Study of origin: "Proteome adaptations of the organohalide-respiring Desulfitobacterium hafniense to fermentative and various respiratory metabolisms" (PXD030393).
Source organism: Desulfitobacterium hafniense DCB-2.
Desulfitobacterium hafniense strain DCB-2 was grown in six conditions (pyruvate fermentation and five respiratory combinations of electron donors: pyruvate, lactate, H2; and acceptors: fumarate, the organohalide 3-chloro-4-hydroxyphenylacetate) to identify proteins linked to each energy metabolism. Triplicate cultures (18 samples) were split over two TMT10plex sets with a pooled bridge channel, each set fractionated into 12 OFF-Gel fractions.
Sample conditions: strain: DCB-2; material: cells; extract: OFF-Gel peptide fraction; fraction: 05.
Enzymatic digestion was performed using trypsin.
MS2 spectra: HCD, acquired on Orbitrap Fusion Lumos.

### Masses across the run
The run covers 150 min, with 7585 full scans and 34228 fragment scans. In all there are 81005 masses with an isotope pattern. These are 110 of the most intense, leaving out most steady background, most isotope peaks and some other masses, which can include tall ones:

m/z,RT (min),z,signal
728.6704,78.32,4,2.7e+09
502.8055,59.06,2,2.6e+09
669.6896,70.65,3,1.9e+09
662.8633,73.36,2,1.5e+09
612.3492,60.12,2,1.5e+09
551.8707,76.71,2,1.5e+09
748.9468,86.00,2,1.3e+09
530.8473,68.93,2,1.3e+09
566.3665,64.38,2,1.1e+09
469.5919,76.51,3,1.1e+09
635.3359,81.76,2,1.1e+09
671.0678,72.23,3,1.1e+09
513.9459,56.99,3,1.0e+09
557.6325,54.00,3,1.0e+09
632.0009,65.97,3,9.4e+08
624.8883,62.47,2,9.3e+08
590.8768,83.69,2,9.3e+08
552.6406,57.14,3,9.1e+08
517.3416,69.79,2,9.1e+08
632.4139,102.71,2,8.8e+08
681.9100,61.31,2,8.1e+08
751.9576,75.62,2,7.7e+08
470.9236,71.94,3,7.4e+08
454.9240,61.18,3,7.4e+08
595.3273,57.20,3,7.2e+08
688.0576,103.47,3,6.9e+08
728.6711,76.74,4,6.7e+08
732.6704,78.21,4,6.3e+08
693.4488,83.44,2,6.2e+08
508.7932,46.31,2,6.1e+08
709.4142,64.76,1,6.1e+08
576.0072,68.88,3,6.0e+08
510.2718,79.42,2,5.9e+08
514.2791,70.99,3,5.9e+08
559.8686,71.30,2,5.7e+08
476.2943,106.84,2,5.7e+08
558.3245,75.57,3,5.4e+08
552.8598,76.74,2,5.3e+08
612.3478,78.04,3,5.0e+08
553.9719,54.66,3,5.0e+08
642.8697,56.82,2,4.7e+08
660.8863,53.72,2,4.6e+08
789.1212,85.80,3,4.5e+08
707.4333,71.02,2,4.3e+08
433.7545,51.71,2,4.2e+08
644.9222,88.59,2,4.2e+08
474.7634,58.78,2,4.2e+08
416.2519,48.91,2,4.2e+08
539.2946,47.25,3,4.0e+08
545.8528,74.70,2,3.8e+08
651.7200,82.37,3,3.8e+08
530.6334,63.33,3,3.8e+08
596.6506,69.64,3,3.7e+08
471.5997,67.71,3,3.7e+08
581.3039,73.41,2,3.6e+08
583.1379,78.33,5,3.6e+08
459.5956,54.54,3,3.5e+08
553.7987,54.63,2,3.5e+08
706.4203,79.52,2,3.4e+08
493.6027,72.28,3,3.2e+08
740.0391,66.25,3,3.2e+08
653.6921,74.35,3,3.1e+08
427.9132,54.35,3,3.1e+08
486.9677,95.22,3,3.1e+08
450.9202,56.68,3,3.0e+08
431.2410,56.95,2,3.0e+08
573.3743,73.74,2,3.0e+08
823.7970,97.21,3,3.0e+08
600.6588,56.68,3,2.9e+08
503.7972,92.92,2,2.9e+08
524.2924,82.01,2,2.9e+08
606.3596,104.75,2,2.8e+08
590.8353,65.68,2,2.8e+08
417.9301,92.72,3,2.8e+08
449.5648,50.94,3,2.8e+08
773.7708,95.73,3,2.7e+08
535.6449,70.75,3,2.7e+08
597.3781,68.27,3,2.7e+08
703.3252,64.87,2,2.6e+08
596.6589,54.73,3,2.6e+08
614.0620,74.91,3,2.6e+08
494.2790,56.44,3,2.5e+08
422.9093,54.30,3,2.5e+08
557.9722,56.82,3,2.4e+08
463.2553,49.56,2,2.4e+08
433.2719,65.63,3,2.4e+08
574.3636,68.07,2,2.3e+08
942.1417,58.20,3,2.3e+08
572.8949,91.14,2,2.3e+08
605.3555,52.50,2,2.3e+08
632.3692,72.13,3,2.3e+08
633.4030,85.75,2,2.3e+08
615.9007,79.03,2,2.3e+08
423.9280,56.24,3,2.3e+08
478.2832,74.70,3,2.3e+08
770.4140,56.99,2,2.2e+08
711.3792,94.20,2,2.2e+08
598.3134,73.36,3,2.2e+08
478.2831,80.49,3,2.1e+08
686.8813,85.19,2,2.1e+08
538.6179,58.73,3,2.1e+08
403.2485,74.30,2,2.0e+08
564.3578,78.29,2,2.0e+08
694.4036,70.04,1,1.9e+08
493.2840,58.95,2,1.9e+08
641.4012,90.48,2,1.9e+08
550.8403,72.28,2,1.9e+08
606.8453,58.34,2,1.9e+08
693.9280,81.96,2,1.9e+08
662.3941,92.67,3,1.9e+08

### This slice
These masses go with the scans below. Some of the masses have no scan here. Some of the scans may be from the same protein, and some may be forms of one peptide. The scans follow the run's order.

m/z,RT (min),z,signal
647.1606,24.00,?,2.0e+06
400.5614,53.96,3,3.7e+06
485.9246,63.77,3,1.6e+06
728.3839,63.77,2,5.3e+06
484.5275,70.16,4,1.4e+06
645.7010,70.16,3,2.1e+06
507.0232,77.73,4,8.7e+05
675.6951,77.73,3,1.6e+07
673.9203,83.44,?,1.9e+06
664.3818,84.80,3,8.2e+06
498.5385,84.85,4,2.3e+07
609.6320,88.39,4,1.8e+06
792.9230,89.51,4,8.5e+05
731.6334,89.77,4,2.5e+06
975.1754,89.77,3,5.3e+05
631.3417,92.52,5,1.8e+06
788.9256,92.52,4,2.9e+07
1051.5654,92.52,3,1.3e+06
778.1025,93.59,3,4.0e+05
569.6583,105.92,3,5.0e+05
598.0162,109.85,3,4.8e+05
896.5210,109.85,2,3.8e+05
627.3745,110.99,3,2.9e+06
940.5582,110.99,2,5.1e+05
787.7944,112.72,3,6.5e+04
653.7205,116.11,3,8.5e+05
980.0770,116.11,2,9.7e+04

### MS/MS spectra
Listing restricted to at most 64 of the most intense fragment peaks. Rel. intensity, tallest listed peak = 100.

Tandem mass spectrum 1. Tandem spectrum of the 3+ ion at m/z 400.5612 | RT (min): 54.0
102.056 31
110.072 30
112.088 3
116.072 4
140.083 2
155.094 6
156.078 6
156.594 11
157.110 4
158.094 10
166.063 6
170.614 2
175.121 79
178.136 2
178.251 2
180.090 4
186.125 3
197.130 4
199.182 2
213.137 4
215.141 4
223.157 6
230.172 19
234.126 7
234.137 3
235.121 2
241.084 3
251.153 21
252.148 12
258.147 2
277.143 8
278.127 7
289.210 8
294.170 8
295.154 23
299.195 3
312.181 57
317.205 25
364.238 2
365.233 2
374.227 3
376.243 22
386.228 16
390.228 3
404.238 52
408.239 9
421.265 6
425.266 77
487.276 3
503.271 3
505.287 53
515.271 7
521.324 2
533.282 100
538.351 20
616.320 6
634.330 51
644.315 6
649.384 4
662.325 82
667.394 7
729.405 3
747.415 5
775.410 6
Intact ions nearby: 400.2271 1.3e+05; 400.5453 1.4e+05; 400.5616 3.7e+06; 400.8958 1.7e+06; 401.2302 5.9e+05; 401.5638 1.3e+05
Explained peaks: 102.056 imm E, 110.072 imm H, 112.088 imm R-NH3, 156.594 y2++, 157.110 y1-H2O+, 158.094 y1-NH3+, 175.121 y1+, 213.137 y3++, 223.157 int LH-CO, 230.172 intact tag, 251.153 int LH, 289.210 a1+, 294.170 y2-H2O+, 295.154 y2-NH3+, 312.181 y2+, 317.205 b1+, 364.238 int ILH, 376.243 a2+, 386.228 b2-H2O+, 404.238 b2+, 408.239 y3-NH3+, 425.266 y3+, 505.287 a3+, 515.271 b3-H2O+, 521.324 y4-NH3+, 533.282 b3+, 538.351 y4+, 634.330 a4+, 644.315 b4-H2O+, 649.384 y5-H2O+, 662.325 b4+, 667.394 y5+, 747.415 a5+, 775.410 b5+
Possible identities:
#1 [TMT6plex]-SSEEILHR	0.99

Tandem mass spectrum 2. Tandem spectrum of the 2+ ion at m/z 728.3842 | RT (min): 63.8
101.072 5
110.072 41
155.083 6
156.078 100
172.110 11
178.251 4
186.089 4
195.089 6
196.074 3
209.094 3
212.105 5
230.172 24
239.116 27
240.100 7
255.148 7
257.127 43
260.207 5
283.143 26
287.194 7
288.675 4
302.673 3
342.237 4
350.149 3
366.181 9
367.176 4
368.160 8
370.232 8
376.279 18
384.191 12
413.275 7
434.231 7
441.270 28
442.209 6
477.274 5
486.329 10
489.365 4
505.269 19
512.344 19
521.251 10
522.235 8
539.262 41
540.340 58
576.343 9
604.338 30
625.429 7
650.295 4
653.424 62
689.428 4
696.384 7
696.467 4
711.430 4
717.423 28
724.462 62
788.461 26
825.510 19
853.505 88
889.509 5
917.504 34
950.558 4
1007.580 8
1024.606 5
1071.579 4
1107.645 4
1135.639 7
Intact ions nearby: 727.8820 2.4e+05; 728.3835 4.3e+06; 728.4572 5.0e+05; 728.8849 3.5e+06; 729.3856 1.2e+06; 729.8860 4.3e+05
Explained peaks: 101.072 imm Q, 110.072 imm H, 155.083 int PG, 156.078 y1+, 186.089 int GQ, 230.172 intact tag, 239.116 y2-H2O+, 257.127 y2+, 283.143 int PGQ, 287.194 b1+, 367.176 y3-H2O+, 368.160 y3-NH3+, 370.232 b2-CH4SO+, 384.191 int PGQT, 434.231 b2+, 441.270 b3-CH4SO+, 442.209 y4+, 477.274 a3+, 505.269 b3+, 521.251 y5-H2O+, 522.235 y5-NH3+, 539.262 y5+, 540.340 b4-CH4SO+, 576.343 a4+, 604.338 b4+, 650.295 y6-H2O+, 653.424 b5-CH4SO+, 689.428 a5+, 696.384 p-CH4SO++, 717.423 b5+, 724.462 b6-CH4SO+, 788.461 b6+, 853.505 b7-CH4SO+, 889.509 a7+, 917.504 b7+, 950.558 b8-CH4SO+, 1007.580 b9-CH4SO+, 1071.579 b9+, 1135.639 b10-CH4SO+
Possible identities:
#1 [TMT6plex]-GM[Oxidation]AVLAEPGQTH	0.99

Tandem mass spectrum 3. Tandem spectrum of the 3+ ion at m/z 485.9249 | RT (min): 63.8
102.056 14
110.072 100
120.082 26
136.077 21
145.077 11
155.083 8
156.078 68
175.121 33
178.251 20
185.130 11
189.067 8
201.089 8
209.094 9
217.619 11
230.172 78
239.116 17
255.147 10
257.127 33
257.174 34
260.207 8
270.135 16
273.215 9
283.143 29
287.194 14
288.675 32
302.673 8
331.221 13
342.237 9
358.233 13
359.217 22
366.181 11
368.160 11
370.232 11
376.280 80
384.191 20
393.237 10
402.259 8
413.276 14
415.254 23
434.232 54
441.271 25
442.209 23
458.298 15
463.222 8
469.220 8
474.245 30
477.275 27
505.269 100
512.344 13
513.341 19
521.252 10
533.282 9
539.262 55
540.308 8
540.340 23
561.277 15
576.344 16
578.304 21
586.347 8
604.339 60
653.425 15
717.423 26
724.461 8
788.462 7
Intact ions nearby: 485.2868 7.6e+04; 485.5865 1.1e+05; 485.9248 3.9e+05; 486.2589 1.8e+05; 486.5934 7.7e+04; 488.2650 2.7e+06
Same neutral mass as scan 2, at another charge and at about the same time. The peaks in common include that scan's b3+, b4+, b5+, b6+, y1+, y2+, y4+ and y5+.
Explained peaks: 102.056 imm E, 110.072 imm H, 155.083 int PG, 156.078 y1+, 185.130 int LA, 201.089 int AE, 230.172 intact tag, 239.116 y2-H2O+, 257.127 y2+, 270.135 y5++, 283.143 int PGQ, 287.194 b1+, 368.160 y3-NH3+, 370.232 b2-CH4SO+, 384.191 int PGQT, 434.232 b2+, 441.271 b3-CH4SO+, 442.209 y4+, 477.275 a3+, 505.269 b3+, 521.252 y5-H2O+, 539.262 y5+, 540.340 b4-CH4SO+, 576.344 a4+, 604.339 b4+, 653.425 b5-CH4SO+, 717.423 b5+, 724.461 b6-CH4SO+, 788.462 b6+
Possible identities:
#1 [TMT6plex]-GM[Oxidation]AVLAEPGQTH	0.99

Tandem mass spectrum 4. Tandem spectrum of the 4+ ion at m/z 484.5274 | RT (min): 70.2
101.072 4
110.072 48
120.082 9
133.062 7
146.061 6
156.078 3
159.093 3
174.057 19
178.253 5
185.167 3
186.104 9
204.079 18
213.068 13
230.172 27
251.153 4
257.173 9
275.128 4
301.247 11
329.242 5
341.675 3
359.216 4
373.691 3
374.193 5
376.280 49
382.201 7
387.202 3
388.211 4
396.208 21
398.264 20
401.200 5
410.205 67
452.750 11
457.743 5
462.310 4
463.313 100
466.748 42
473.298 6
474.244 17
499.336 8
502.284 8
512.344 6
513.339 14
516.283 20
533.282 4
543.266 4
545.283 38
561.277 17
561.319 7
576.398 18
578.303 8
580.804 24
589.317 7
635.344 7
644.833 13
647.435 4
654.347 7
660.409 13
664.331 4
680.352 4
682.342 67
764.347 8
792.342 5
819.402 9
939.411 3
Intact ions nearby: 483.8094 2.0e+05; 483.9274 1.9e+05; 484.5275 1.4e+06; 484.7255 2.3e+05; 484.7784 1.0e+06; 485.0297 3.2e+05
Explained peaks: 101.072 imm Q, 110.072 imm H, 230.172 intact tag, 251.153 int HL, 275.128 int HH, 341.675 b4++, 376.280 y1+, 388.211 int HHL, 401.200 b5-H2O++, 410.205 b5++, 457.743 b6-H2O++, 463.313 y2+, 466.748 b6++, 516.283 b7++, 545.283 b3+, 576.398 y3+, 580.804 b8++, 644.833 b9++, 647.435 y4+, 654.347 a4+, 664.331 b4-H2O+, 680.352 b10++, 682.342 b4+, 819.402 b5+
Possible identities:
#1 [TMT6plex]-AEDHHLVEQALSK[TMT6plex]	0.98

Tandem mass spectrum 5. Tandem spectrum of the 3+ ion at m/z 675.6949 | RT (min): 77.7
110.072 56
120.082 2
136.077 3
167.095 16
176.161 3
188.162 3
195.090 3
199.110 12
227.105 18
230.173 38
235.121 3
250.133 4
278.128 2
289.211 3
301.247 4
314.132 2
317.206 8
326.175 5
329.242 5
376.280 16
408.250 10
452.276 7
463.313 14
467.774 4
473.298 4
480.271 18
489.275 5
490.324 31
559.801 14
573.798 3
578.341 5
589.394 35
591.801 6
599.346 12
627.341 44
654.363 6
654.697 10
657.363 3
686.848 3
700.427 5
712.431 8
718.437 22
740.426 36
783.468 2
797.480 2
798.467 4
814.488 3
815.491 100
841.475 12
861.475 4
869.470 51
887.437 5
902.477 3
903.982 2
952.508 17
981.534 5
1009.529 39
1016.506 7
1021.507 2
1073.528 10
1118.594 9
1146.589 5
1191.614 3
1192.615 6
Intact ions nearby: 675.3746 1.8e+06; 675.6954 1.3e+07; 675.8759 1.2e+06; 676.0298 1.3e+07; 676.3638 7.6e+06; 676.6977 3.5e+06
Explained peaks: 110.072 imm H, 120.082 imm F, 136.077 imm Y, 167.095 int GH-CO, 195.090 int GH, 199.110 int PE-CO, 227.105 int PE, 230.173 intact tag, 235.121 int HP, 289.211 a1+, 317.206 b1+, 326.175 int PEV, 376.280 y1+, 408.250 y5++, 452.276 a2+, 467.774 y6-H2O++, 473.298 y2-NH3+, 480.271 b2+, 490.324 y2+, 589.394 y3+, 599.346 a3+, 627.341 b3+, 654.363 p-CH4SO+++, 654.697 p-CH4SO+++ isotope, 700.427 y4-H2O+, 712.431 a4+, 718.437 y4+, 740.426 b4+, 797.480 y5-H2O+, 798.467 y5-NH3+, 815.491 y5+, 841.475 a5+, 869.470 b5+, 952.508 b6-CH4SO+, 1009.529 b7-CH4SO+, 1016.506 b6+, 1073.528 b7+, 1146.589 b8-CH4SO+
Possible identities:
#1 [TMT6plex]-SYFLEM[Oxidation]GHPEVNK[TMT6plex]	0.99

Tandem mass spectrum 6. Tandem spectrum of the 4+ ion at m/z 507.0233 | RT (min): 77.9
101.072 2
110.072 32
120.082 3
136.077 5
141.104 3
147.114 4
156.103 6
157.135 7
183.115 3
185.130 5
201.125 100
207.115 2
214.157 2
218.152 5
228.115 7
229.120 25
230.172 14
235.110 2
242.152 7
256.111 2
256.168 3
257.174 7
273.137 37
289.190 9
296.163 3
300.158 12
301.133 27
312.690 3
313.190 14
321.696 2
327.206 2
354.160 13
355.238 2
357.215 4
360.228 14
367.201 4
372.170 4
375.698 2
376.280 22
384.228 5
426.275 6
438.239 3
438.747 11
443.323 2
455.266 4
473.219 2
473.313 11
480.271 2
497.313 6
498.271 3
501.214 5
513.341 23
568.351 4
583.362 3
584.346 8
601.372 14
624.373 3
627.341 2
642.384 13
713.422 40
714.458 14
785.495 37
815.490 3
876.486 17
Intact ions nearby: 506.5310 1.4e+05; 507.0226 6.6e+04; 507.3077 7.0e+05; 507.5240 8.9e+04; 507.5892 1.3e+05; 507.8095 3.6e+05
The same neutral mass as scan 5, in a different charge state and at about the same time. Shared peaks include scan 5's b2+, b3+, y1+ and y5+.
Explained peaks: 110.072 imm H, 120.082 imm F, 136.077 imm Y, 230.172 intact tag, 376.280 y1+, 480.271 b2+, 627.341 b3+, 815.490 y5+
Possible identities:
#1 [TMT6plex]-SYFLEM[Oxidation]GHPEVNK[TMT6plex]	0.90

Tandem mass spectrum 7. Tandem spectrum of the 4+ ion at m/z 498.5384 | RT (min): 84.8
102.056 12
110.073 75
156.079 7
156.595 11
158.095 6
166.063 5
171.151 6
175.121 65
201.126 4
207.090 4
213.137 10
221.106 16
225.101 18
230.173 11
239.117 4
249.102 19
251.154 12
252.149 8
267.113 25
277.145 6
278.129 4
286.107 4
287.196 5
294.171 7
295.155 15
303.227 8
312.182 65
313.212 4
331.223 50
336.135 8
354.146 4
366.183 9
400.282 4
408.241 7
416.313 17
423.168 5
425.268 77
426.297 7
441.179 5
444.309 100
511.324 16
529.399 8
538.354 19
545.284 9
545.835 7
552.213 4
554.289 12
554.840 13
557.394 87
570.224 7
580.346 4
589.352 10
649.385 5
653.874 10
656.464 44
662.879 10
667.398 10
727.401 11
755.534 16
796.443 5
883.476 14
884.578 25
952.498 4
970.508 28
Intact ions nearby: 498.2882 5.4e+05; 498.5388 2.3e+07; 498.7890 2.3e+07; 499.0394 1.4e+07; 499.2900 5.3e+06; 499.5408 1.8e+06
Compared with scan 1, this peptide measures about 791.46 Da heavier. Shared peaks include scan 1's y1+, y2+, y2++, y3+, y3++, y4+ and y5+.
Explained peaks: 102.056 imm E, 110.073 imm H, 156.595 y2++, 158.095 y1-NH3+, 175.121 y1+, 207.090 int HS-H2O, 213.137 y3++, 225.101 int HS, 230.173 intact tag, 239.117 int EH-CO, 249.102 int EH-H2O, 251.154 int LH, 267.113 int EH, 294.171 y2-H2O+, 295.155 y2-NH3+, 303.227 a1+, 312.182 y2+, 331.223 b1+, 336.135 int EHS-H2O, 354.146 int EHS, 366.183 int VEH, 408.241 y3-NH3+, 416.313 a2+, 425.268 y3+, 426.297 b2-H2O+, 441.179 int EHSS, 444.309 b2+, 511.324 b7++, 529.399 a3+, 538.354 y4+, 545.284 y9-H2O++, 545.835 b8-H2O++, 554.289 y9++, 554.840 b8++, 557.394 b3+, 589.352 b9-H2O++, 649.385 y5-H2O+, 653.874 b10-H2O++, 656.464 b4+, 662.879 b10++, 667.398 y5+, 727.401 b11++, 755.534 b5+, 796.443 y6+, 883.476 y7+, 884.578 b6+, 952.498 y8-H2O+, 970.508 y8+
Possible identities:
#1 [TMT6plex]-TILVVEHSSEEILHR	0.99

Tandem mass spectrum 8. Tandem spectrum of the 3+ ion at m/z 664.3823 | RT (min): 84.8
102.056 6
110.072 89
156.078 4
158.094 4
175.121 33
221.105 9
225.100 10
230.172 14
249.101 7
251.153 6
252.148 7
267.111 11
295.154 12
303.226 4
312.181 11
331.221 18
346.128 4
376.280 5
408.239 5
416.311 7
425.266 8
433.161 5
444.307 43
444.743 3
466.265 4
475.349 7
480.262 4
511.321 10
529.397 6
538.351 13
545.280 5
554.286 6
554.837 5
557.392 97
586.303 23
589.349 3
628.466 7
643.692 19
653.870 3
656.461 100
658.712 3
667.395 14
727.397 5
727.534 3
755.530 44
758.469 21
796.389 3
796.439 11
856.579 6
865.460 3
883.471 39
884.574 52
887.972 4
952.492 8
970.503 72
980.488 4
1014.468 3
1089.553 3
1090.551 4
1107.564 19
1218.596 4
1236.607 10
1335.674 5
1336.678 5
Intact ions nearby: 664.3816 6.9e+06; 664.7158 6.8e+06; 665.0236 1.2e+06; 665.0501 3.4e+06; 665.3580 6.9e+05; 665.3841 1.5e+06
Same neutral mass as scan 7, in a different charge state and at about the same time. Shared peaks include scan 7's y2+, y3+, y4+, y5+, y6+, y7+, y8+ and y9++.
Explained peaks: 102.056 imm E, 110.072 imm H, 158.094 y1-NH3+, 175.121 y1+, 225.100 int HS, 230.172 intact tag, 249.101 int EH-H2O, 251.153 int LH, 267.111 int EH, 295.154 y2-NH3+, 303.226 a1+, 312.181 y2+, 331.221 b1+, 346.128 int SEE, 408.239 y3-NH3+, 416.311 a2+, 425.266 y3+, 433.161 int SSEE, 444.307 b2+, 511.321 b7++, 529.397 a3+, 538.351 y4+, 545.280 y9-H2O++, 554.286 y9++, 554.837 b8++, 557.392 b3+, 589.349 b9-H2O++, 628.466 a4+, 653.870 b10-H2O++, 656.461 b4+, 658.712 p-NH3+++, 667.395 y5+, 727.397 b11++, 727.534 a5+, 755.530 b5+, 796.439 y6+, 856.579 a6+, 865.460 y7-H2O+, 883.471 y7+, 884.574 b6+, 952.492 y8-H2O+, 970.503 y8+, 1089.553 y9-H2O+, 1090.551 y9-H2O+ isotope, 1107.564 y9+, 1218.596 y10-H2O+, 1236.607 y10+, 1335.674 y11+, 1336.678 y11+ isotope
Possible identities:
#1 [TMT6plex]-TILVVEHSSEEILHR	0.99

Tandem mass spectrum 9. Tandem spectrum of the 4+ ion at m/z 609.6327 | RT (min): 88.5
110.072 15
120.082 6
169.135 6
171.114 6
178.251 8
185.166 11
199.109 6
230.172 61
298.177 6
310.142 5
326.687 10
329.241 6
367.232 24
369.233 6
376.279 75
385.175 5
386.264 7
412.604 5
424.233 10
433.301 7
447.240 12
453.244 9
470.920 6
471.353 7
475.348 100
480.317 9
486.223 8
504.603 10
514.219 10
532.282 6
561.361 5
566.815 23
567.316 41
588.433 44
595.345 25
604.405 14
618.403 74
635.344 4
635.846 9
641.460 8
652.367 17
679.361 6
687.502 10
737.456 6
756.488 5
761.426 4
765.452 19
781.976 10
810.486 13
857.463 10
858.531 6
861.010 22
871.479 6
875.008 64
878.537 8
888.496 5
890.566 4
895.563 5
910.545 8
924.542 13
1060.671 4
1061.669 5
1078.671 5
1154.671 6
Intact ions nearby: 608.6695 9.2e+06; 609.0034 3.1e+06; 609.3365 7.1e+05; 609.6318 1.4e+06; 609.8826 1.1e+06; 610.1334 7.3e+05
Explained peaks: 110.072 imm H, 171.114 int GL, 199.109 int PT, 230.172 intact tag, 298.177 b3++, 326.687 b4++, 367.232 b1+, 376.279 y1+, 385.175 int PTEG, 412.604 b7+++, 471.353 int LK[TMT6plex], 475.348 y2+, 480.317 b2+, 514.219 int PTEGE, 588.433 y3+, 595.345 b3+, 618.403 b7++, 635.344 b4-NH3+, 641.460 int GLLK[TMT6plex], 652.367 b4+, 687.502 y4+, 737.456 a5+, 765.452 b5+, 781.976 b10++, 810.486 b11++, 875.008 b12++, 878.537 b6+, 924.542 b13++
Possible identities:
#1 [TMT6plex]-HIN[Deamidated]GLLK[TMT6plex]PTEGEVIVK[TMT6plex]	0.99

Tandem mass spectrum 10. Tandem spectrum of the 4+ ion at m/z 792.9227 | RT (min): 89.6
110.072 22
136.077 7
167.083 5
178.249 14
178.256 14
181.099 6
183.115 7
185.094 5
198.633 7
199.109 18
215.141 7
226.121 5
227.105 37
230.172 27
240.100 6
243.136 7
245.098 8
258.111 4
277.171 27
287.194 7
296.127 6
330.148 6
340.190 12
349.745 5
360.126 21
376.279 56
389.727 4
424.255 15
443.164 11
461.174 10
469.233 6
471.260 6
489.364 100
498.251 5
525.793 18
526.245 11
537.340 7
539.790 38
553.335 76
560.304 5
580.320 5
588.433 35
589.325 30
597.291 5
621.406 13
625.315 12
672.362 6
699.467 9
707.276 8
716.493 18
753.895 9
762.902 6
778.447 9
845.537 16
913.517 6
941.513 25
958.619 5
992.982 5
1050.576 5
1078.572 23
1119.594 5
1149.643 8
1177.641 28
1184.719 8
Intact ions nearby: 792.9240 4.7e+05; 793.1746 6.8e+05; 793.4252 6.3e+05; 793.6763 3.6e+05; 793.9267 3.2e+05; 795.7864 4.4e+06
Explained peaks: 110.072 imm H, 136.077 imm Y, 167.083 int PS-H2O, 181.099 int TP-H2O, 185.094 int PS, 199.109 int TP, 215.141 int EL-CO, 227.105 int PE, 230.172 intact tag, 240.100 int EQ-H2O, 243.136 int EL, 245.098 int PM[Oxidation], 258.111 int EQ, 287.194 b1+, 340.190 int PEL, 360.126 int PM[Oxidation]D, 376.279 y1+, 389.727 b6++, 424.255 b2+, 461.174 int PM[Oxidation]DT, 469.233 int PELE, 471.260 b7++, 489.364 y2+, 537.340 b3+, 539.790 b8++, 580.320 b9-H2O++, 588.433 y3+, 589.325 b9++, 597.291 int PELEQ, 672.362 b11-H2O++, 699.467 y4-NH3+, 707.276 int PSYPM[Oxidation]D, 716.493 y4+, 753.895 b12-H2O++, 762.902 b12++, 778.447 b6+, 845.537 y5+, 913.517 a7+, 941.513 b7+, 958.619 y6+, 992.982 b16++, 1050.576 a8+, 1078.572 b8+, 1149.643 a9+, 1177.641 b9+, 1184.719 y8+
Possible identities:
#1 [TMT6plex]-GHIP[Oxidation]GAYHVPSYPM[Oxidation]DTPELEQVLK[TMT6plex]	0.45
#2 [TMT6plex]-GHIP[Oxidation]GAYHVPSYP[Oxidation]MDTPELEQVLK[TMT6plex]	0.05
The doubt is over which residue is modified.

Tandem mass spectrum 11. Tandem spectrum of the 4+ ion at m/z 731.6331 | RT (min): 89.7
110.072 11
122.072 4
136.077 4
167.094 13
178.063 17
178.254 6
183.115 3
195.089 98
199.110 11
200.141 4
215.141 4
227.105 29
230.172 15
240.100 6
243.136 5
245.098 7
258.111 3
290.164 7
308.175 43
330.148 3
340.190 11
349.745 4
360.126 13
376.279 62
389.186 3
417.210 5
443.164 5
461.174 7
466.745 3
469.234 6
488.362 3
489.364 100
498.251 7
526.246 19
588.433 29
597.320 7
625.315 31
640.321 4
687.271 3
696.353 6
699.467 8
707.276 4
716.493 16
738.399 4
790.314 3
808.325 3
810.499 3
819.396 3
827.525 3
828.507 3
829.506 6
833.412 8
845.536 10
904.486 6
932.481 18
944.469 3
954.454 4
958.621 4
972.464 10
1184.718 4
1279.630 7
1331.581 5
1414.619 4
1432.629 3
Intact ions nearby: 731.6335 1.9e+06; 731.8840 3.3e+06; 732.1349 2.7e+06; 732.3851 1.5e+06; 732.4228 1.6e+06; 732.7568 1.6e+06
Explained peaks: 110.072 imm H, 136.077 imm Y, 167.094 a2+, 195.089 b2+, 199.110 int TP, 215.141 int EL-CO, 227.105 int PE, 230.172 intact tag, 240.100 int EQ-H2O, 243.136 int EL, 245.098 int PM[Oxidation], 258.111 int EQ, 290.164 b3-H2O+, 308.175 b3+, 340.190 int PEL, 360.126 int PM[Oxidation]D, 376.279 y1+, 389.186 int PGAY, 417.210 b8++, 461.174 int PM[Oxidation]DT, 466.745 b9++, 469.234 int PELE, 489.364 y2+, 526.246 int PGAYH, 588.433 y3+, 625.315 int PGAYHV, 640.321 b12++, 687.271 int PM[Oxidation]DTPE, 696.353 b7+, 699.467 y4-NH3+, 707.276 int PSYPM[Oxidation]D, 716.493 y4+, 827.525 y5-H2O+, 828.507 y5-NH3+, 833.412 b8+, 845.536 y5+, 904.486 y13++, 932.481 b9+, 958.621 y6+, 1184.718 y8+, 1279.630 b12+
Possible identities:
#1 GHIPGAYHVPSYPM[Oxidation]DTPELEQVLK[TMT6plex]	0.85
#2 GHIPGAYHVPSYP[Oxidation]MDTPELEQVLK[TMT6plex]	0.10
The doubt is over which residue is modified.

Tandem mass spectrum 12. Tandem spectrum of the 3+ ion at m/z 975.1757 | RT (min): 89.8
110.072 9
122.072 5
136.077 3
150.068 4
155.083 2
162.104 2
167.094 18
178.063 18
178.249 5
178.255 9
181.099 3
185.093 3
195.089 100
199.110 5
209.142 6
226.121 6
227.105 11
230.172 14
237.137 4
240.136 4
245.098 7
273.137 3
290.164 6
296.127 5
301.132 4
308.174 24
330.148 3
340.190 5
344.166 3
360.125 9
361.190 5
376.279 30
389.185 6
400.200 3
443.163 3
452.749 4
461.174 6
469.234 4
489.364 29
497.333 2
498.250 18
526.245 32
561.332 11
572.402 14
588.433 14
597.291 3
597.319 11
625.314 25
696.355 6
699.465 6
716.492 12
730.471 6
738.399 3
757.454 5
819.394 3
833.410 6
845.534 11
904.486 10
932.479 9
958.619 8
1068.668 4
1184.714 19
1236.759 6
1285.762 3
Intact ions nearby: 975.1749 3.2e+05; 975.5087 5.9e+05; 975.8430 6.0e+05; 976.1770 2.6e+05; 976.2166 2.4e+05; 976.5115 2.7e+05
Same neutral mass as scan 11, in a different charge state and at about the same time. Recurring here: that scan's y1+, y2+, y3+, y4+, y5+, y6+, y8+ and y13++.
Explained peaks: 110.072 imm H, 136.077 imm Y, 155.083 int PG, 167.094 a2+, 181.099 int TP-H2O, 185.093 int PS, 195.089 b2+, 199.110 int TP, 209.142 int HV-CO, 226.121 int PGA, 227.105 int PE, 230.172 intact tag, 237.137 int HV, 245.098 int PM[Oxidation], 273.137 int YH-CO, 290.164 b3-H2O+, 301.132 int YH, 308.174 b3+, 340.190 int PEL, 360.125 int PM[Oxidation]D, 376.279 y1+, 389.185 int PGAY, 400.200 int YHV, 461.174 int PM[Oxidation]DT, 469.234 int PELE, 489.364 y2+, 526.245 int PGAYH, 588.433 y3+, 597.291 int PELEQ, 625.314 int PGAYHV, 696.355 b7+, 699.465 y4-NH3+, 716.492 y4+, 833.410 b8+, 845.534 y5+, 904.486 y13++, 932.479 b9+, 958.619 y6+, 1184.714 y8+, 1285.762 y9+
Possible identities:
#1 GHIPGAYHVPSYPM[Oxidation]DTPELEQVLK[TMT6plex]	0.75
#2 GHIPGAYHVPSYP[Oxidation]MDTPELEQVLK[TMT6plex]	0.15
#3 GHIPGAYHVP[Oxidation]SYPMDTPELEQVLK[TMT6plex]	0.10
The doubt is over which residue is modified.

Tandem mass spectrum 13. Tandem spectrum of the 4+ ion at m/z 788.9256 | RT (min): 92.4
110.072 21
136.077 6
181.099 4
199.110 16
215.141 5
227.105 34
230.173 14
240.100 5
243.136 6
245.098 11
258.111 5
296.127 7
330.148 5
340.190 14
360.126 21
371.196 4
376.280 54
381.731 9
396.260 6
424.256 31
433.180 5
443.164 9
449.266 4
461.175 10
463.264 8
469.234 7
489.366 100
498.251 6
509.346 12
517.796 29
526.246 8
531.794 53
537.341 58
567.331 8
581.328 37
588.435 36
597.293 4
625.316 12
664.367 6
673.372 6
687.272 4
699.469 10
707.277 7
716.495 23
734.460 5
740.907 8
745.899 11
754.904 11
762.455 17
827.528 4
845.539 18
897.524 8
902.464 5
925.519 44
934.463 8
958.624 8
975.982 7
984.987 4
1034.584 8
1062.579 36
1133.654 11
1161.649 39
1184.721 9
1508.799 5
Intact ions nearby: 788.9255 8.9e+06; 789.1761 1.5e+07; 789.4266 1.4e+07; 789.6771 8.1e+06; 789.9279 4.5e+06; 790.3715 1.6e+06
Relative to scan 11, this peptide measures about 229.17 Da heavier. Shared peaks include that scan's y1+, y2+, y3+, y4+, y5+, y6+ and y8+. Moved by the same mass, divided by the ion's charge: that scan's b2+ to 424.256, b3+ to 537.341, b7+ to 925.519, b8+ to 1062.579, b8++ to 531.794.
Explained peaks: 110.072 imm H, 136.077 imm Y, 181.099 int TP-H2O, 199.110 int TP, 215.141 int EL-CO, 227.105 int PE, 230.173 intact tag, 240.100 int EQ-H2O, 243.136 int EL, 245.098 int PM[Oxidation], 258.111 int EQ, 340.190 int PEL, 360.126 int PM[Oxidation]D, 371.196 int LEQ, 376.280 y1+, 381.731 b6++, 396.260 a2+, 424.256 b2+, 461.175 int PM[Oxidation]DT, 463.264 b7++, 469.234 int PELE, 489.366 y2+, 509.346 a3+, 526.246 int PGAYH, 531.794 b8++, 537.341 b3+, 581.328 b9++, 588.435 y3+, 597.293 int PELEQ, 625.316 int PGAYHV, 664.367 b11-H2O++, 673.372 b11++, 687.272 int PM[Oxidation]DTPE, 699.469 y4-NH3+, 707.277 int PSYPM[Oxidation]D, 716.495 y4+, 734.460 a6+, 745.899 b12-H2O++, 754.904 b12++, 762.455 b6+, 827.528 y5-H2O+, 845.539 y5+, 897.524 a7+, 925.519 b7+, 934.463 b15++, 958.624 y6+, 975.982 b16-H2O++, 984.987 b16++, 1034.584 a8+, 1062.579 b8+, 1133.654 a9+, 1161.649 b9+, 1184.721 y8+, 1508.799 b12+
Possible identities:
#1 [TMT6plex]-GHIPGAYHVPSYPM[Oxidation]DTPELEQVLK[TMT6plex]	0.99

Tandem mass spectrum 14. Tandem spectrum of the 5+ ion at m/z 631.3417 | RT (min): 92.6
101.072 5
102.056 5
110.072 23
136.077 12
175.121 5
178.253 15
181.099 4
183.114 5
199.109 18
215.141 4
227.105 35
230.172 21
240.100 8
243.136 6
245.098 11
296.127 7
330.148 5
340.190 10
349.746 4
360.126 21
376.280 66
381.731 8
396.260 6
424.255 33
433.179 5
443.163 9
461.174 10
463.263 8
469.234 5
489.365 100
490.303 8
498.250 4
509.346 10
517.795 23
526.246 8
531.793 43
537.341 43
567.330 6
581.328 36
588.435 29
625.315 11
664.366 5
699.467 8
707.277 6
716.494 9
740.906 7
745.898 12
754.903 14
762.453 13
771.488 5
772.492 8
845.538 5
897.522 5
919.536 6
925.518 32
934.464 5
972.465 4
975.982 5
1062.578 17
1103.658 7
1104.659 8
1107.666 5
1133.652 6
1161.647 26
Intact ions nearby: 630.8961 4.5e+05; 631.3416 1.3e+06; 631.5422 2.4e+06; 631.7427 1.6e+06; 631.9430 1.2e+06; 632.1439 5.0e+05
The same neutral mass as scan 13, in a different charge state and at about the same time. Recurring here: that scan's b9++, b12++, b15++, y1+, y2+, y3+, y4+ and y5+.
Explained peaks: 101.072 imm Q, 102.056 imm E, 110.072 imm H, 136.077 imm Y, 181.099 int TP-H2O, 199.109 int TP, 215.141 int EL-CO, 227.105 int PE, 230.172 intact tag, 243.136 int EL, 245.098 int PM[Oxidation], 340.190 int PEL, 360.126 int PM[Oxidation]D, 376.280 y1+, 381.731 b6++, 396.260 a2+, 424.255 b2+, 461.174 int PM[Oxidation]DT, 463.263 b7++, 469.234 int PELE, 489.365 y2+, 509.346 a3+, 526.246 int PGAYH, 531.793 b8++, 537.341 b3+, 581.328 b9++, 588.435 y3+, 625.315 int PGAYHV, 664.366 b11-H2O++, 699.467 y4-NH3+, 707.277 int PSYPM[Oxidation]D, 716.494 y4+, 745.898 b12-H2O++, 754.903 b12++, 762.453 b6+, 845.538 y5+, 897.522 a7+, 925.518 b7+, 934.464 b15++, 975.982 b16-H2O++, 1062.578 b8+, 1133.652 a9+, 1161.647 b9+
Possible identities:
#1 [TMT6plex]-GHIPGAYHVPSYPM[Oxidation]DTPELEQVLK[TMT6plex]	0.99

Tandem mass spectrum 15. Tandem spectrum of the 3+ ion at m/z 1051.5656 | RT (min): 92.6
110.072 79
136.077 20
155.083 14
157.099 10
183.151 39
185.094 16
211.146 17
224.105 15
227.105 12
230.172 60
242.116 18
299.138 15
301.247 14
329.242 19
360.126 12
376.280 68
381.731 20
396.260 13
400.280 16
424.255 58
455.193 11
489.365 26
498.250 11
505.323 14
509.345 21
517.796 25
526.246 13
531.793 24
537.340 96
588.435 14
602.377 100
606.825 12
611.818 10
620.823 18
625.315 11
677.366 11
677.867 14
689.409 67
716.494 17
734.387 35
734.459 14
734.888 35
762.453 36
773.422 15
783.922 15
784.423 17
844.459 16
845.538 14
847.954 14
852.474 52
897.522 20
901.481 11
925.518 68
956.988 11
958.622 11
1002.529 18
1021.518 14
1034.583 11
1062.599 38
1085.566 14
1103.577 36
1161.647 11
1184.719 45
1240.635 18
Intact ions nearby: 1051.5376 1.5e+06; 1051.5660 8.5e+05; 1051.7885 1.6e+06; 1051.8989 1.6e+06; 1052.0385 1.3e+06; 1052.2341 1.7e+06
The same neutral mass as scan 13, at another charge and at about the same time. Recurring here: scan 13's b9+, y1+, y2+, y3+, y4+, y5+, y6+ and y8+.
Explained peaks: 110.072 imm H, 136.077 imm Y, 230.172 intact tag, 360.126 int PM[Oxidation]D, 376.280 y1+, 381.731 b6++, 396.260 a2+, 424.255 b2+, 489.365 y2+, 509.345 a3+, 526.246 int PGAYH, 531.793 b8++, 537.340 b3+, 588.435 y3+, 625.315 int PGAYHV, 716.494 y4+, 734.459 a6+, 762.453 b6+, 845.538 y5+, 897.522 a7+, 925.518 b7+, 958.622 y6+, 1161.647 b9+, 1184.719 y8+
Possible identities:
#1 [TMT6plex]-GHIPGAYHVPSYPM[Oxidation]DTPELEQVLK[TMT6plex]	0.99

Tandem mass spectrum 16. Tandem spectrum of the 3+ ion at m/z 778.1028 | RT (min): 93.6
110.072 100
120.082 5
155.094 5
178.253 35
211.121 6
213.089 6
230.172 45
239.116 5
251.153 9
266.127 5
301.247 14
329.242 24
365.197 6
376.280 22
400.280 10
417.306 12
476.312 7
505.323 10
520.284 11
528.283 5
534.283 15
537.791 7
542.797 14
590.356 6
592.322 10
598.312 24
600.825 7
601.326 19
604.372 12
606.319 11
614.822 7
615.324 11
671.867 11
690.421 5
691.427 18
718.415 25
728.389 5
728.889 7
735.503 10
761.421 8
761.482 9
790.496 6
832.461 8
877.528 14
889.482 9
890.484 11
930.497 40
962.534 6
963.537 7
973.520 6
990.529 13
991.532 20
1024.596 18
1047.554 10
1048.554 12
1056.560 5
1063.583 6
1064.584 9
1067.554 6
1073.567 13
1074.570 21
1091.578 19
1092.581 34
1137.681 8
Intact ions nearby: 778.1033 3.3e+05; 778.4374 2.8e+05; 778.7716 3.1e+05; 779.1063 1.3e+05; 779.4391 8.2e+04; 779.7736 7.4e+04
Explained peaks: 110.072 imm H, 120.082 imm F, 213.089 int PD, 230.172 intact tag, 266.127 int HQ, 301.247 a1+, 329.242 b1+, 376.280 y1+, 476.312 b2+, 505.323 y2+, 534.283 b7++, 598.312 b8++, 604.372 b3+, 690.421 a4+, 691.427 y4+, 718.415 b4+, 728.389 b10++, 728.889 b10++ isotope, 790.496 y5+, 877.528 y6+, 930.497 b6+, 1024.596 y7+, 1067.554 b7+, 1137.681 y8+
Possible identities:
#1 [TMT6plex]-VFQNPDHQIFSVSVEK[TMT6plex]	0.99

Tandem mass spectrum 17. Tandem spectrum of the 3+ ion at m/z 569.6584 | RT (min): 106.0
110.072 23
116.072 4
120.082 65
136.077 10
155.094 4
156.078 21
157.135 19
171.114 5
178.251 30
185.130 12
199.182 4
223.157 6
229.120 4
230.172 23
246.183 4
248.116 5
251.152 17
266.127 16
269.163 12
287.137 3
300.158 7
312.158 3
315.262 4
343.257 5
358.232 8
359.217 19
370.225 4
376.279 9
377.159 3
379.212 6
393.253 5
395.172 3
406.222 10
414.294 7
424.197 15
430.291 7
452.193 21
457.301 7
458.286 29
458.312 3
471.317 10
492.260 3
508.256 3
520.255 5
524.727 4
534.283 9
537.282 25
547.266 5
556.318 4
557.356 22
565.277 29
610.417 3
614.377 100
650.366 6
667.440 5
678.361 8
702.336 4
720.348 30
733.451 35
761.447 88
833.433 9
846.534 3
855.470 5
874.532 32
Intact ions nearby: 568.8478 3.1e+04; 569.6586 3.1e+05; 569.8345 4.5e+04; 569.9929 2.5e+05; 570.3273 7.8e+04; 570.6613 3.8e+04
Explained peaks: 110.072 imm H, 120.082 imm F, 156.078 y1+, 171.114 int LG, 230.172 intact tag, 251.152 y2-H2O+, 266.127 int GAH, 269.163 y2+, 300.158 int LGE, 359.217 b1+, 379.212 int GAHL, 395.172 int EGAH, 406.222 y3+, 430.291 a2+, 458.286 b2+, 534.283 y5+, 557.356 b3+, 614.377 b4+, 702.336 y7-H2O+, 720.348 y7+, 733.451 a5+, 761.447 b5+, 833.433 y8+, 846.534 a6+, 874.532 b6+
Possible identities:
#1 [TMT6plex]-EVVGFLLGEGAHLH	0.99

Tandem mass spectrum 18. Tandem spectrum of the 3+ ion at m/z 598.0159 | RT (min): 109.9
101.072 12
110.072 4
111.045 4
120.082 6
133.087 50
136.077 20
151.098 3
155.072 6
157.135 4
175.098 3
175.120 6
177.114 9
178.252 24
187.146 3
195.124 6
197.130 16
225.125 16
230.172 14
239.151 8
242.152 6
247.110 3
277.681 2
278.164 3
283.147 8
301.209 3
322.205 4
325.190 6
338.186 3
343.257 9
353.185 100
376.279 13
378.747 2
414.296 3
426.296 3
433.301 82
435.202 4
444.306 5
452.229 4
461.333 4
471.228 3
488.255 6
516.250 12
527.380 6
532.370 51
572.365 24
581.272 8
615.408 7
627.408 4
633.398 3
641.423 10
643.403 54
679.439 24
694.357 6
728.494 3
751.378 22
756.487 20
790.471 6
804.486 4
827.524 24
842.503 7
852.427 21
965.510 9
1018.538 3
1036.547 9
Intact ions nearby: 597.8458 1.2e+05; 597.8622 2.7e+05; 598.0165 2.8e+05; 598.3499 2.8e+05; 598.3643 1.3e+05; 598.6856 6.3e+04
Explained peaks: 101.072 imm Q, 136.077 imm Y, 175.120 y1+, 230.172 intact tag, 338.186 y2+, 343.257 b1+, 426.296 b2-H2O+, 435.202 y3-NH3+, 444.306 b2+, 452.229 y3+, 572.365 b3+, 581.272 y4+, 615.408 a4+, 643.403 b4+, 694.357 y5+, 728.494 a5+, 751.378 y6+, 756.487 b5+, 827.524 b6+, 852.427 y7+, 965.510 y8+, 1018.538 y9-H2O+, 1036.547 y9+
Possible identities:
#1 [TMT6plex]-ITQALALTGLENYR	0.99

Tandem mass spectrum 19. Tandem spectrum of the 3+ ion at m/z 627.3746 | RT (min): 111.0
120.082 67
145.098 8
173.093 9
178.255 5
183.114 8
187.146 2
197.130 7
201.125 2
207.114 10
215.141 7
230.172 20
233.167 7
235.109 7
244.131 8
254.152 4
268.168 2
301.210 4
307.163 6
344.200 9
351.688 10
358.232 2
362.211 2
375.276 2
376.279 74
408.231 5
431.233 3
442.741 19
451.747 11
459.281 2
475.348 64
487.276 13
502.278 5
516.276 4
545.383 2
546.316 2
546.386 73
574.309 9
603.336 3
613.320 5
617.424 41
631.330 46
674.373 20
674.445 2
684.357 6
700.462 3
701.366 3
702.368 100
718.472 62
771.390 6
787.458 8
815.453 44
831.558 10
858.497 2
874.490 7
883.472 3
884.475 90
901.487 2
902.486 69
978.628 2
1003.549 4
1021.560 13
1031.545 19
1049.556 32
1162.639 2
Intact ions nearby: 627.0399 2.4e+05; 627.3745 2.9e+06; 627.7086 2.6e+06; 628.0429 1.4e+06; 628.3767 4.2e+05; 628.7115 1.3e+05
Explained peaks: 120.082 imm F, 145.098 int TA-CO, 173.093 int TA, 183.114 int LS-H2O, 187.146 int IT-CO, 197.130 int IT-H2O, 201.125 int LS, 207.114 int SF-CO, 215.141 int IT, 230.172 intact tag, 235.109 int SF, 244.131 int TAA, 301.210 b1+, 344.200 int FIT-H2O, 358.232 b2+, 362.211 int FIT, 376.279 y1+, 459.281 a3+, 475.348 y2+, 487.276 b3+, 546.316 a4+, 546.386 y3+, 574.309 b4+, 603.336 a5+, 613.320 b5-H2O+, 617.424 y4+, 631.330 b5+, 674.373 a6+, 684.357 b6-H2O+, 700.462 y5-H2O+, 702.368 b6+, 718.472 y5+, 787.458 a7+, 815.453 b7+, 831.558 y6+, 874.490 a8+, 884.475 b8-H2O+, 902.486 b8+, 978.628 y7+, 1021.560 a9+, 1031.545 b9-H2O+, 1049.556 b9+, 1162.639 b10+
Possible identities:
#1 [TMT6plex]-AGESGALSFITAAVK[TMT6plex]	0.99

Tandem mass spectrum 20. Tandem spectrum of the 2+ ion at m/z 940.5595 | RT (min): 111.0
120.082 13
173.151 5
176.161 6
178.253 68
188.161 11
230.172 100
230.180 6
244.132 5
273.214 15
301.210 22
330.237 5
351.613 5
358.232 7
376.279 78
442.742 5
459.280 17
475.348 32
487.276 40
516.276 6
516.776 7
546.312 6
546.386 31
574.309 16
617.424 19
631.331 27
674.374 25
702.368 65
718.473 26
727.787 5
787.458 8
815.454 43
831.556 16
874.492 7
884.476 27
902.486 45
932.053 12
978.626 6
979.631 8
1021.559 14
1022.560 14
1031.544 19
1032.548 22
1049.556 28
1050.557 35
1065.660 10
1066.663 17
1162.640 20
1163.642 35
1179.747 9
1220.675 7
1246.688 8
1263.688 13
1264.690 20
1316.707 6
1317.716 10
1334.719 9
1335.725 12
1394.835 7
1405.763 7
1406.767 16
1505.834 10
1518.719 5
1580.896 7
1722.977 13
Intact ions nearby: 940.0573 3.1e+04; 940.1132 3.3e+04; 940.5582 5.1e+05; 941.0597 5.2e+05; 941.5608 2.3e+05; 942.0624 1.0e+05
Same neutral mass as scan 19, in a different charge state and at about the same time. Recurring here: scan 19's b10+, y1+, y2+, y3+, y4+, y5+, y6+ and y7+.
Explained peaks: 120.082 imm F, 230.172 intact tag, 244.132 int TAA, 273.214 a1+, 301.210 b1+, 330.237 a2+, 358.232 b2+, 376.279 y1+, 459.280 a3+, 475.348 y2+, 487.276 b3+, 546.312 a4+, 546.386 y3+, 574.309 b4+, 617.424 y4+, 631.331 b5+, 674.374 a6+, 702.368 b6+, 718.473 y5+, 787.458 a7+, 815.454 b7+, 831.556 y6+, 874.492 a8+, 884.476 b8-H2O+, 902.486 b8+, 978.626 y7+, 1021.559 a9+, 1022.560 a9+ isotope, 1031.544 b9-H2O+, 1032.548 b9-H2O+ isotope, 1049.556 b9+, 1050.557 b9+ isotope, 1065.660 y8+, 1162.640 b10+, 1263.688 b11+, 1264.690 b11+ isotope, 1316.707 b12-H2O+, 1334.719 b12+, 1335.725 b12+ isotope, 1405.763 b13+
Possible identities:
#1 [TMT6plex]-AGESGALSFITAAVK[TMT6plex]	0.99

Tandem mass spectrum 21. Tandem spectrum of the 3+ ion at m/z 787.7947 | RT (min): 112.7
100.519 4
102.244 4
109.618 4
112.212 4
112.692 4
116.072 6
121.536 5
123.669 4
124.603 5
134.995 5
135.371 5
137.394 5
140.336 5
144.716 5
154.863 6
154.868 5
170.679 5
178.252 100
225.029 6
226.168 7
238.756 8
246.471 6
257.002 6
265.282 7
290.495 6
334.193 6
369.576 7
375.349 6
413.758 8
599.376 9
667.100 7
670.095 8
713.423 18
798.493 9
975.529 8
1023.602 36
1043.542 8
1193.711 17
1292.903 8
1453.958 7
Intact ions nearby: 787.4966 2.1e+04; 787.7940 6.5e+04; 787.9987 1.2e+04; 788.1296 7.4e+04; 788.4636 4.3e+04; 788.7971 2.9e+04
Explained peaks: 599.376 b4+, 713.423 b5+, 798.493 y8+, 1023.602 y10+, 1193.711 y12+
Possible identities:
#1 [TMT6plex]-GALQNLENVGLPQALTGPIAR	0.90

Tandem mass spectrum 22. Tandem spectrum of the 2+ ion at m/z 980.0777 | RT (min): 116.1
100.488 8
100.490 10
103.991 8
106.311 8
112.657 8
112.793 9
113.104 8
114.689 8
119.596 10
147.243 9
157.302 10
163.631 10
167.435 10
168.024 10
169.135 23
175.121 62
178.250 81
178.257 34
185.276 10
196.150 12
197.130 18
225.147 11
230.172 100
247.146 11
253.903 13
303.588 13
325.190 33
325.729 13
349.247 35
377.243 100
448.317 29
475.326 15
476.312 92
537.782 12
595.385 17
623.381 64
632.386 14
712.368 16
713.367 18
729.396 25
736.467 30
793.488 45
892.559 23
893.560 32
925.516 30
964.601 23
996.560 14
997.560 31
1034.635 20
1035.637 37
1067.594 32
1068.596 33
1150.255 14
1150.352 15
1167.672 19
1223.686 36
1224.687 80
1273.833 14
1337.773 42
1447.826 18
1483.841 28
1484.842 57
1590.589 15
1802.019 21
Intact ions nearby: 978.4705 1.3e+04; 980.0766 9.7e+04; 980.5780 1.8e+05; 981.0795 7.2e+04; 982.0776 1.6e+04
Explained peaks: 169.135 int PV-CO, 175.121 y1+, 197.130 int PV, 230.172 intact tag, 247.146 int VF, 325.190 int PVQ, 349.247 a1+, 377.243 b1+, 448.317 a2+, 476.312 b2+, 595.385 a3+, 623.381 b3+, 712.368 y6-NH3+, 729.396 y6+, 736.467 b4+, 793.488 b5+, 892.559 b6+, 925.516 y8+, 996.560 y9+, 1034.635 b8+, 1067.594 y10+, 1068.596 y10+ isotope, 1223.686 y12+, 1483.841 y14+
Possible identities:
#1 [TMT6plex]-FVFIGVAAPVPVQTER	0.99

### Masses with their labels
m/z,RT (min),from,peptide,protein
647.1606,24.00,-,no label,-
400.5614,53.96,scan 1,[TMT6plex]-SSEEILHR,ABC transporter related (B8FSB6)
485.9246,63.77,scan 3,[TMT6plex]-GM[Oxidation]AVLAEPGQTH,Cupin 2 conserved barrel domain protein (B8FVI4)
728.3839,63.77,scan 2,[TMT6plex]-GM[Oxidation]AVLAEPGQTH,Cupin 2 conserved barrel domain protein (B8FVI4)
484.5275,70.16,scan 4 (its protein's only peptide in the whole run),[TMT6plex]-AEDHHLVEQALSK[TMT6plex],ABC transporter related (B8FYU9) (rests on one peptide)
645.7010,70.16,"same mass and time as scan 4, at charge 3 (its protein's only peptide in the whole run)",[TMT6plex]-AEDHHLVEQALSK[TMT6plex],ABC transporter related (B8FYU9) (rests on one peptide)
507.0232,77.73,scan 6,[TMT6plex]-SYFLEM[Oxidation]GHPEVNK[TMT6plex],Cof-like hydrolase (B8FYX3)
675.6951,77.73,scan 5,[TMT6plex]-SYFLEM[Oxidation]GHPEVNK[TMT6plex],Cof-like hydrolase (B8FYX3)
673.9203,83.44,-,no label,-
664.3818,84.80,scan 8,[TMT6plex]-TILVVEHSSEEILHR,ABC transporter related (B8FSB6)
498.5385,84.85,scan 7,[TMT6plex]-TILVVEHSSEEILHR,ABC transporter related (B8FSB6)
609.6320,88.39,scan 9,[TMT6plex]-HIN[Deamidated]GLLK[TMT6plex]PTEGEVIVK[TMT6plex],ABC transporter related (B8FSB6)
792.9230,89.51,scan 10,[TMT6plex]-GHIP[Oxidation]GAYHVPSYPM[Oxidation]DTPELEQVLK[TMT6plex] (only a guess),"Rhodanese domain protein (B8FS94), if the peptide is right"
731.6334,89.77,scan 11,GHIPGAYHVPSYPM[Oxidation]DTPELEQVLK[TMT6plex] (site uncertain),Rhodanese domain protein (B8FS94)
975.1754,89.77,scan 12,GHIPGAYHVPSYPM[Oxidation]DTPELEQVLK[TMT6plex] (site uncertain),Rhodanese domain protein (B8FS94)
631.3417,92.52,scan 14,[TMT6plex]-GHIPGAYHVPSYPM[Oxidation]DTPELEQVLK[TMT6plex],Rhodanese domain protein (B8FS94)
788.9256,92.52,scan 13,[TMT6plex]-GHIPGAYHVPSYPM[Oxidation]DTPELEQVLK[TMT6plex],Rhodanese domain protein (B8FS94)
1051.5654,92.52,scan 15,[TMT6plex]-GHIPGAYHVPSYPM[Oxidation]DTPELEQVLK[TMT6plex],Rhodanese domain protein (B8FS94)
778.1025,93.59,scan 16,[TMT6plex]-VFQNPDHQIFSVSVEK[TMT6plex],ABC transporter related (B8FSB6)
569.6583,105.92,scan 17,[TMT6plex]-EVVGFLLGEGAHLH,Cof-like hydrolase (B8FYX3)
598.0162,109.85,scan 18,[TMT6plex]-ITQALALTGLENYR,ABC transporter related (B8FSB6)
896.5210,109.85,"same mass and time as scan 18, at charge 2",[TMT6plex]-ITQALALTGLENYR,ABC transporter related (B8FSB6)
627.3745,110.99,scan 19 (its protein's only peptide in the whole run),[TMT6plex]-AGESGALSFITAAVK[TMT6plex],Citrate transporter (B8G252) (rests on one peptide)
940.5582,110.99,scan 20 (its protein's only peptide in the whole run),[TMT6plex]-AGESGALSFITAAVK[TMT6plex],Citrate transporter (B8G252) (rests on one peptide)
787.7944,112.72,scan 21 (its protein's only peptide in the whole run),[TMT6plex]-GALQNLENVGLPQALTGPIAR,NAD-dependent glycerol-3-phosphate dehydrogenase domain protein (B8FZD9) (rests on one peptide)
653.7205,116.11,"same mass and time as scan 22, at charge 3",[TMT6plex]-FVFIGVAAPVPVQTER,Cupin 2 conserved barrel domain protein (B8FVI4)
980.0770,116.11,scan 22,[TMT6plex]-FVFIGVAAPVPVQTER,Cupin 2 conserved barrel domain protein (B8FVI4)

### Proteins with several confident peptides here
- Scans 1, 7, 8, 9, 16 and 18: 5 peptides of ABC transporter related (Dhaf_3888, B8FSB6). These scans cover residues 197-211, 364-379, 398-413 and 433-446 of its 593 residues.
- Scans 2, 3 and 22: 2 peptides of Cupin 2 conserved barrel domain protein (Dhaf_4381, B8FVI4). These scans cover residues 78-89 and 99-114 of its 117 residues.
- Scans 5, 6 and 17: 2 peptides of Cof-like hydrolase (Dhaf_4730, B8FYX3). These scans cover residues 92-105 and 182-194 of its 270 residues.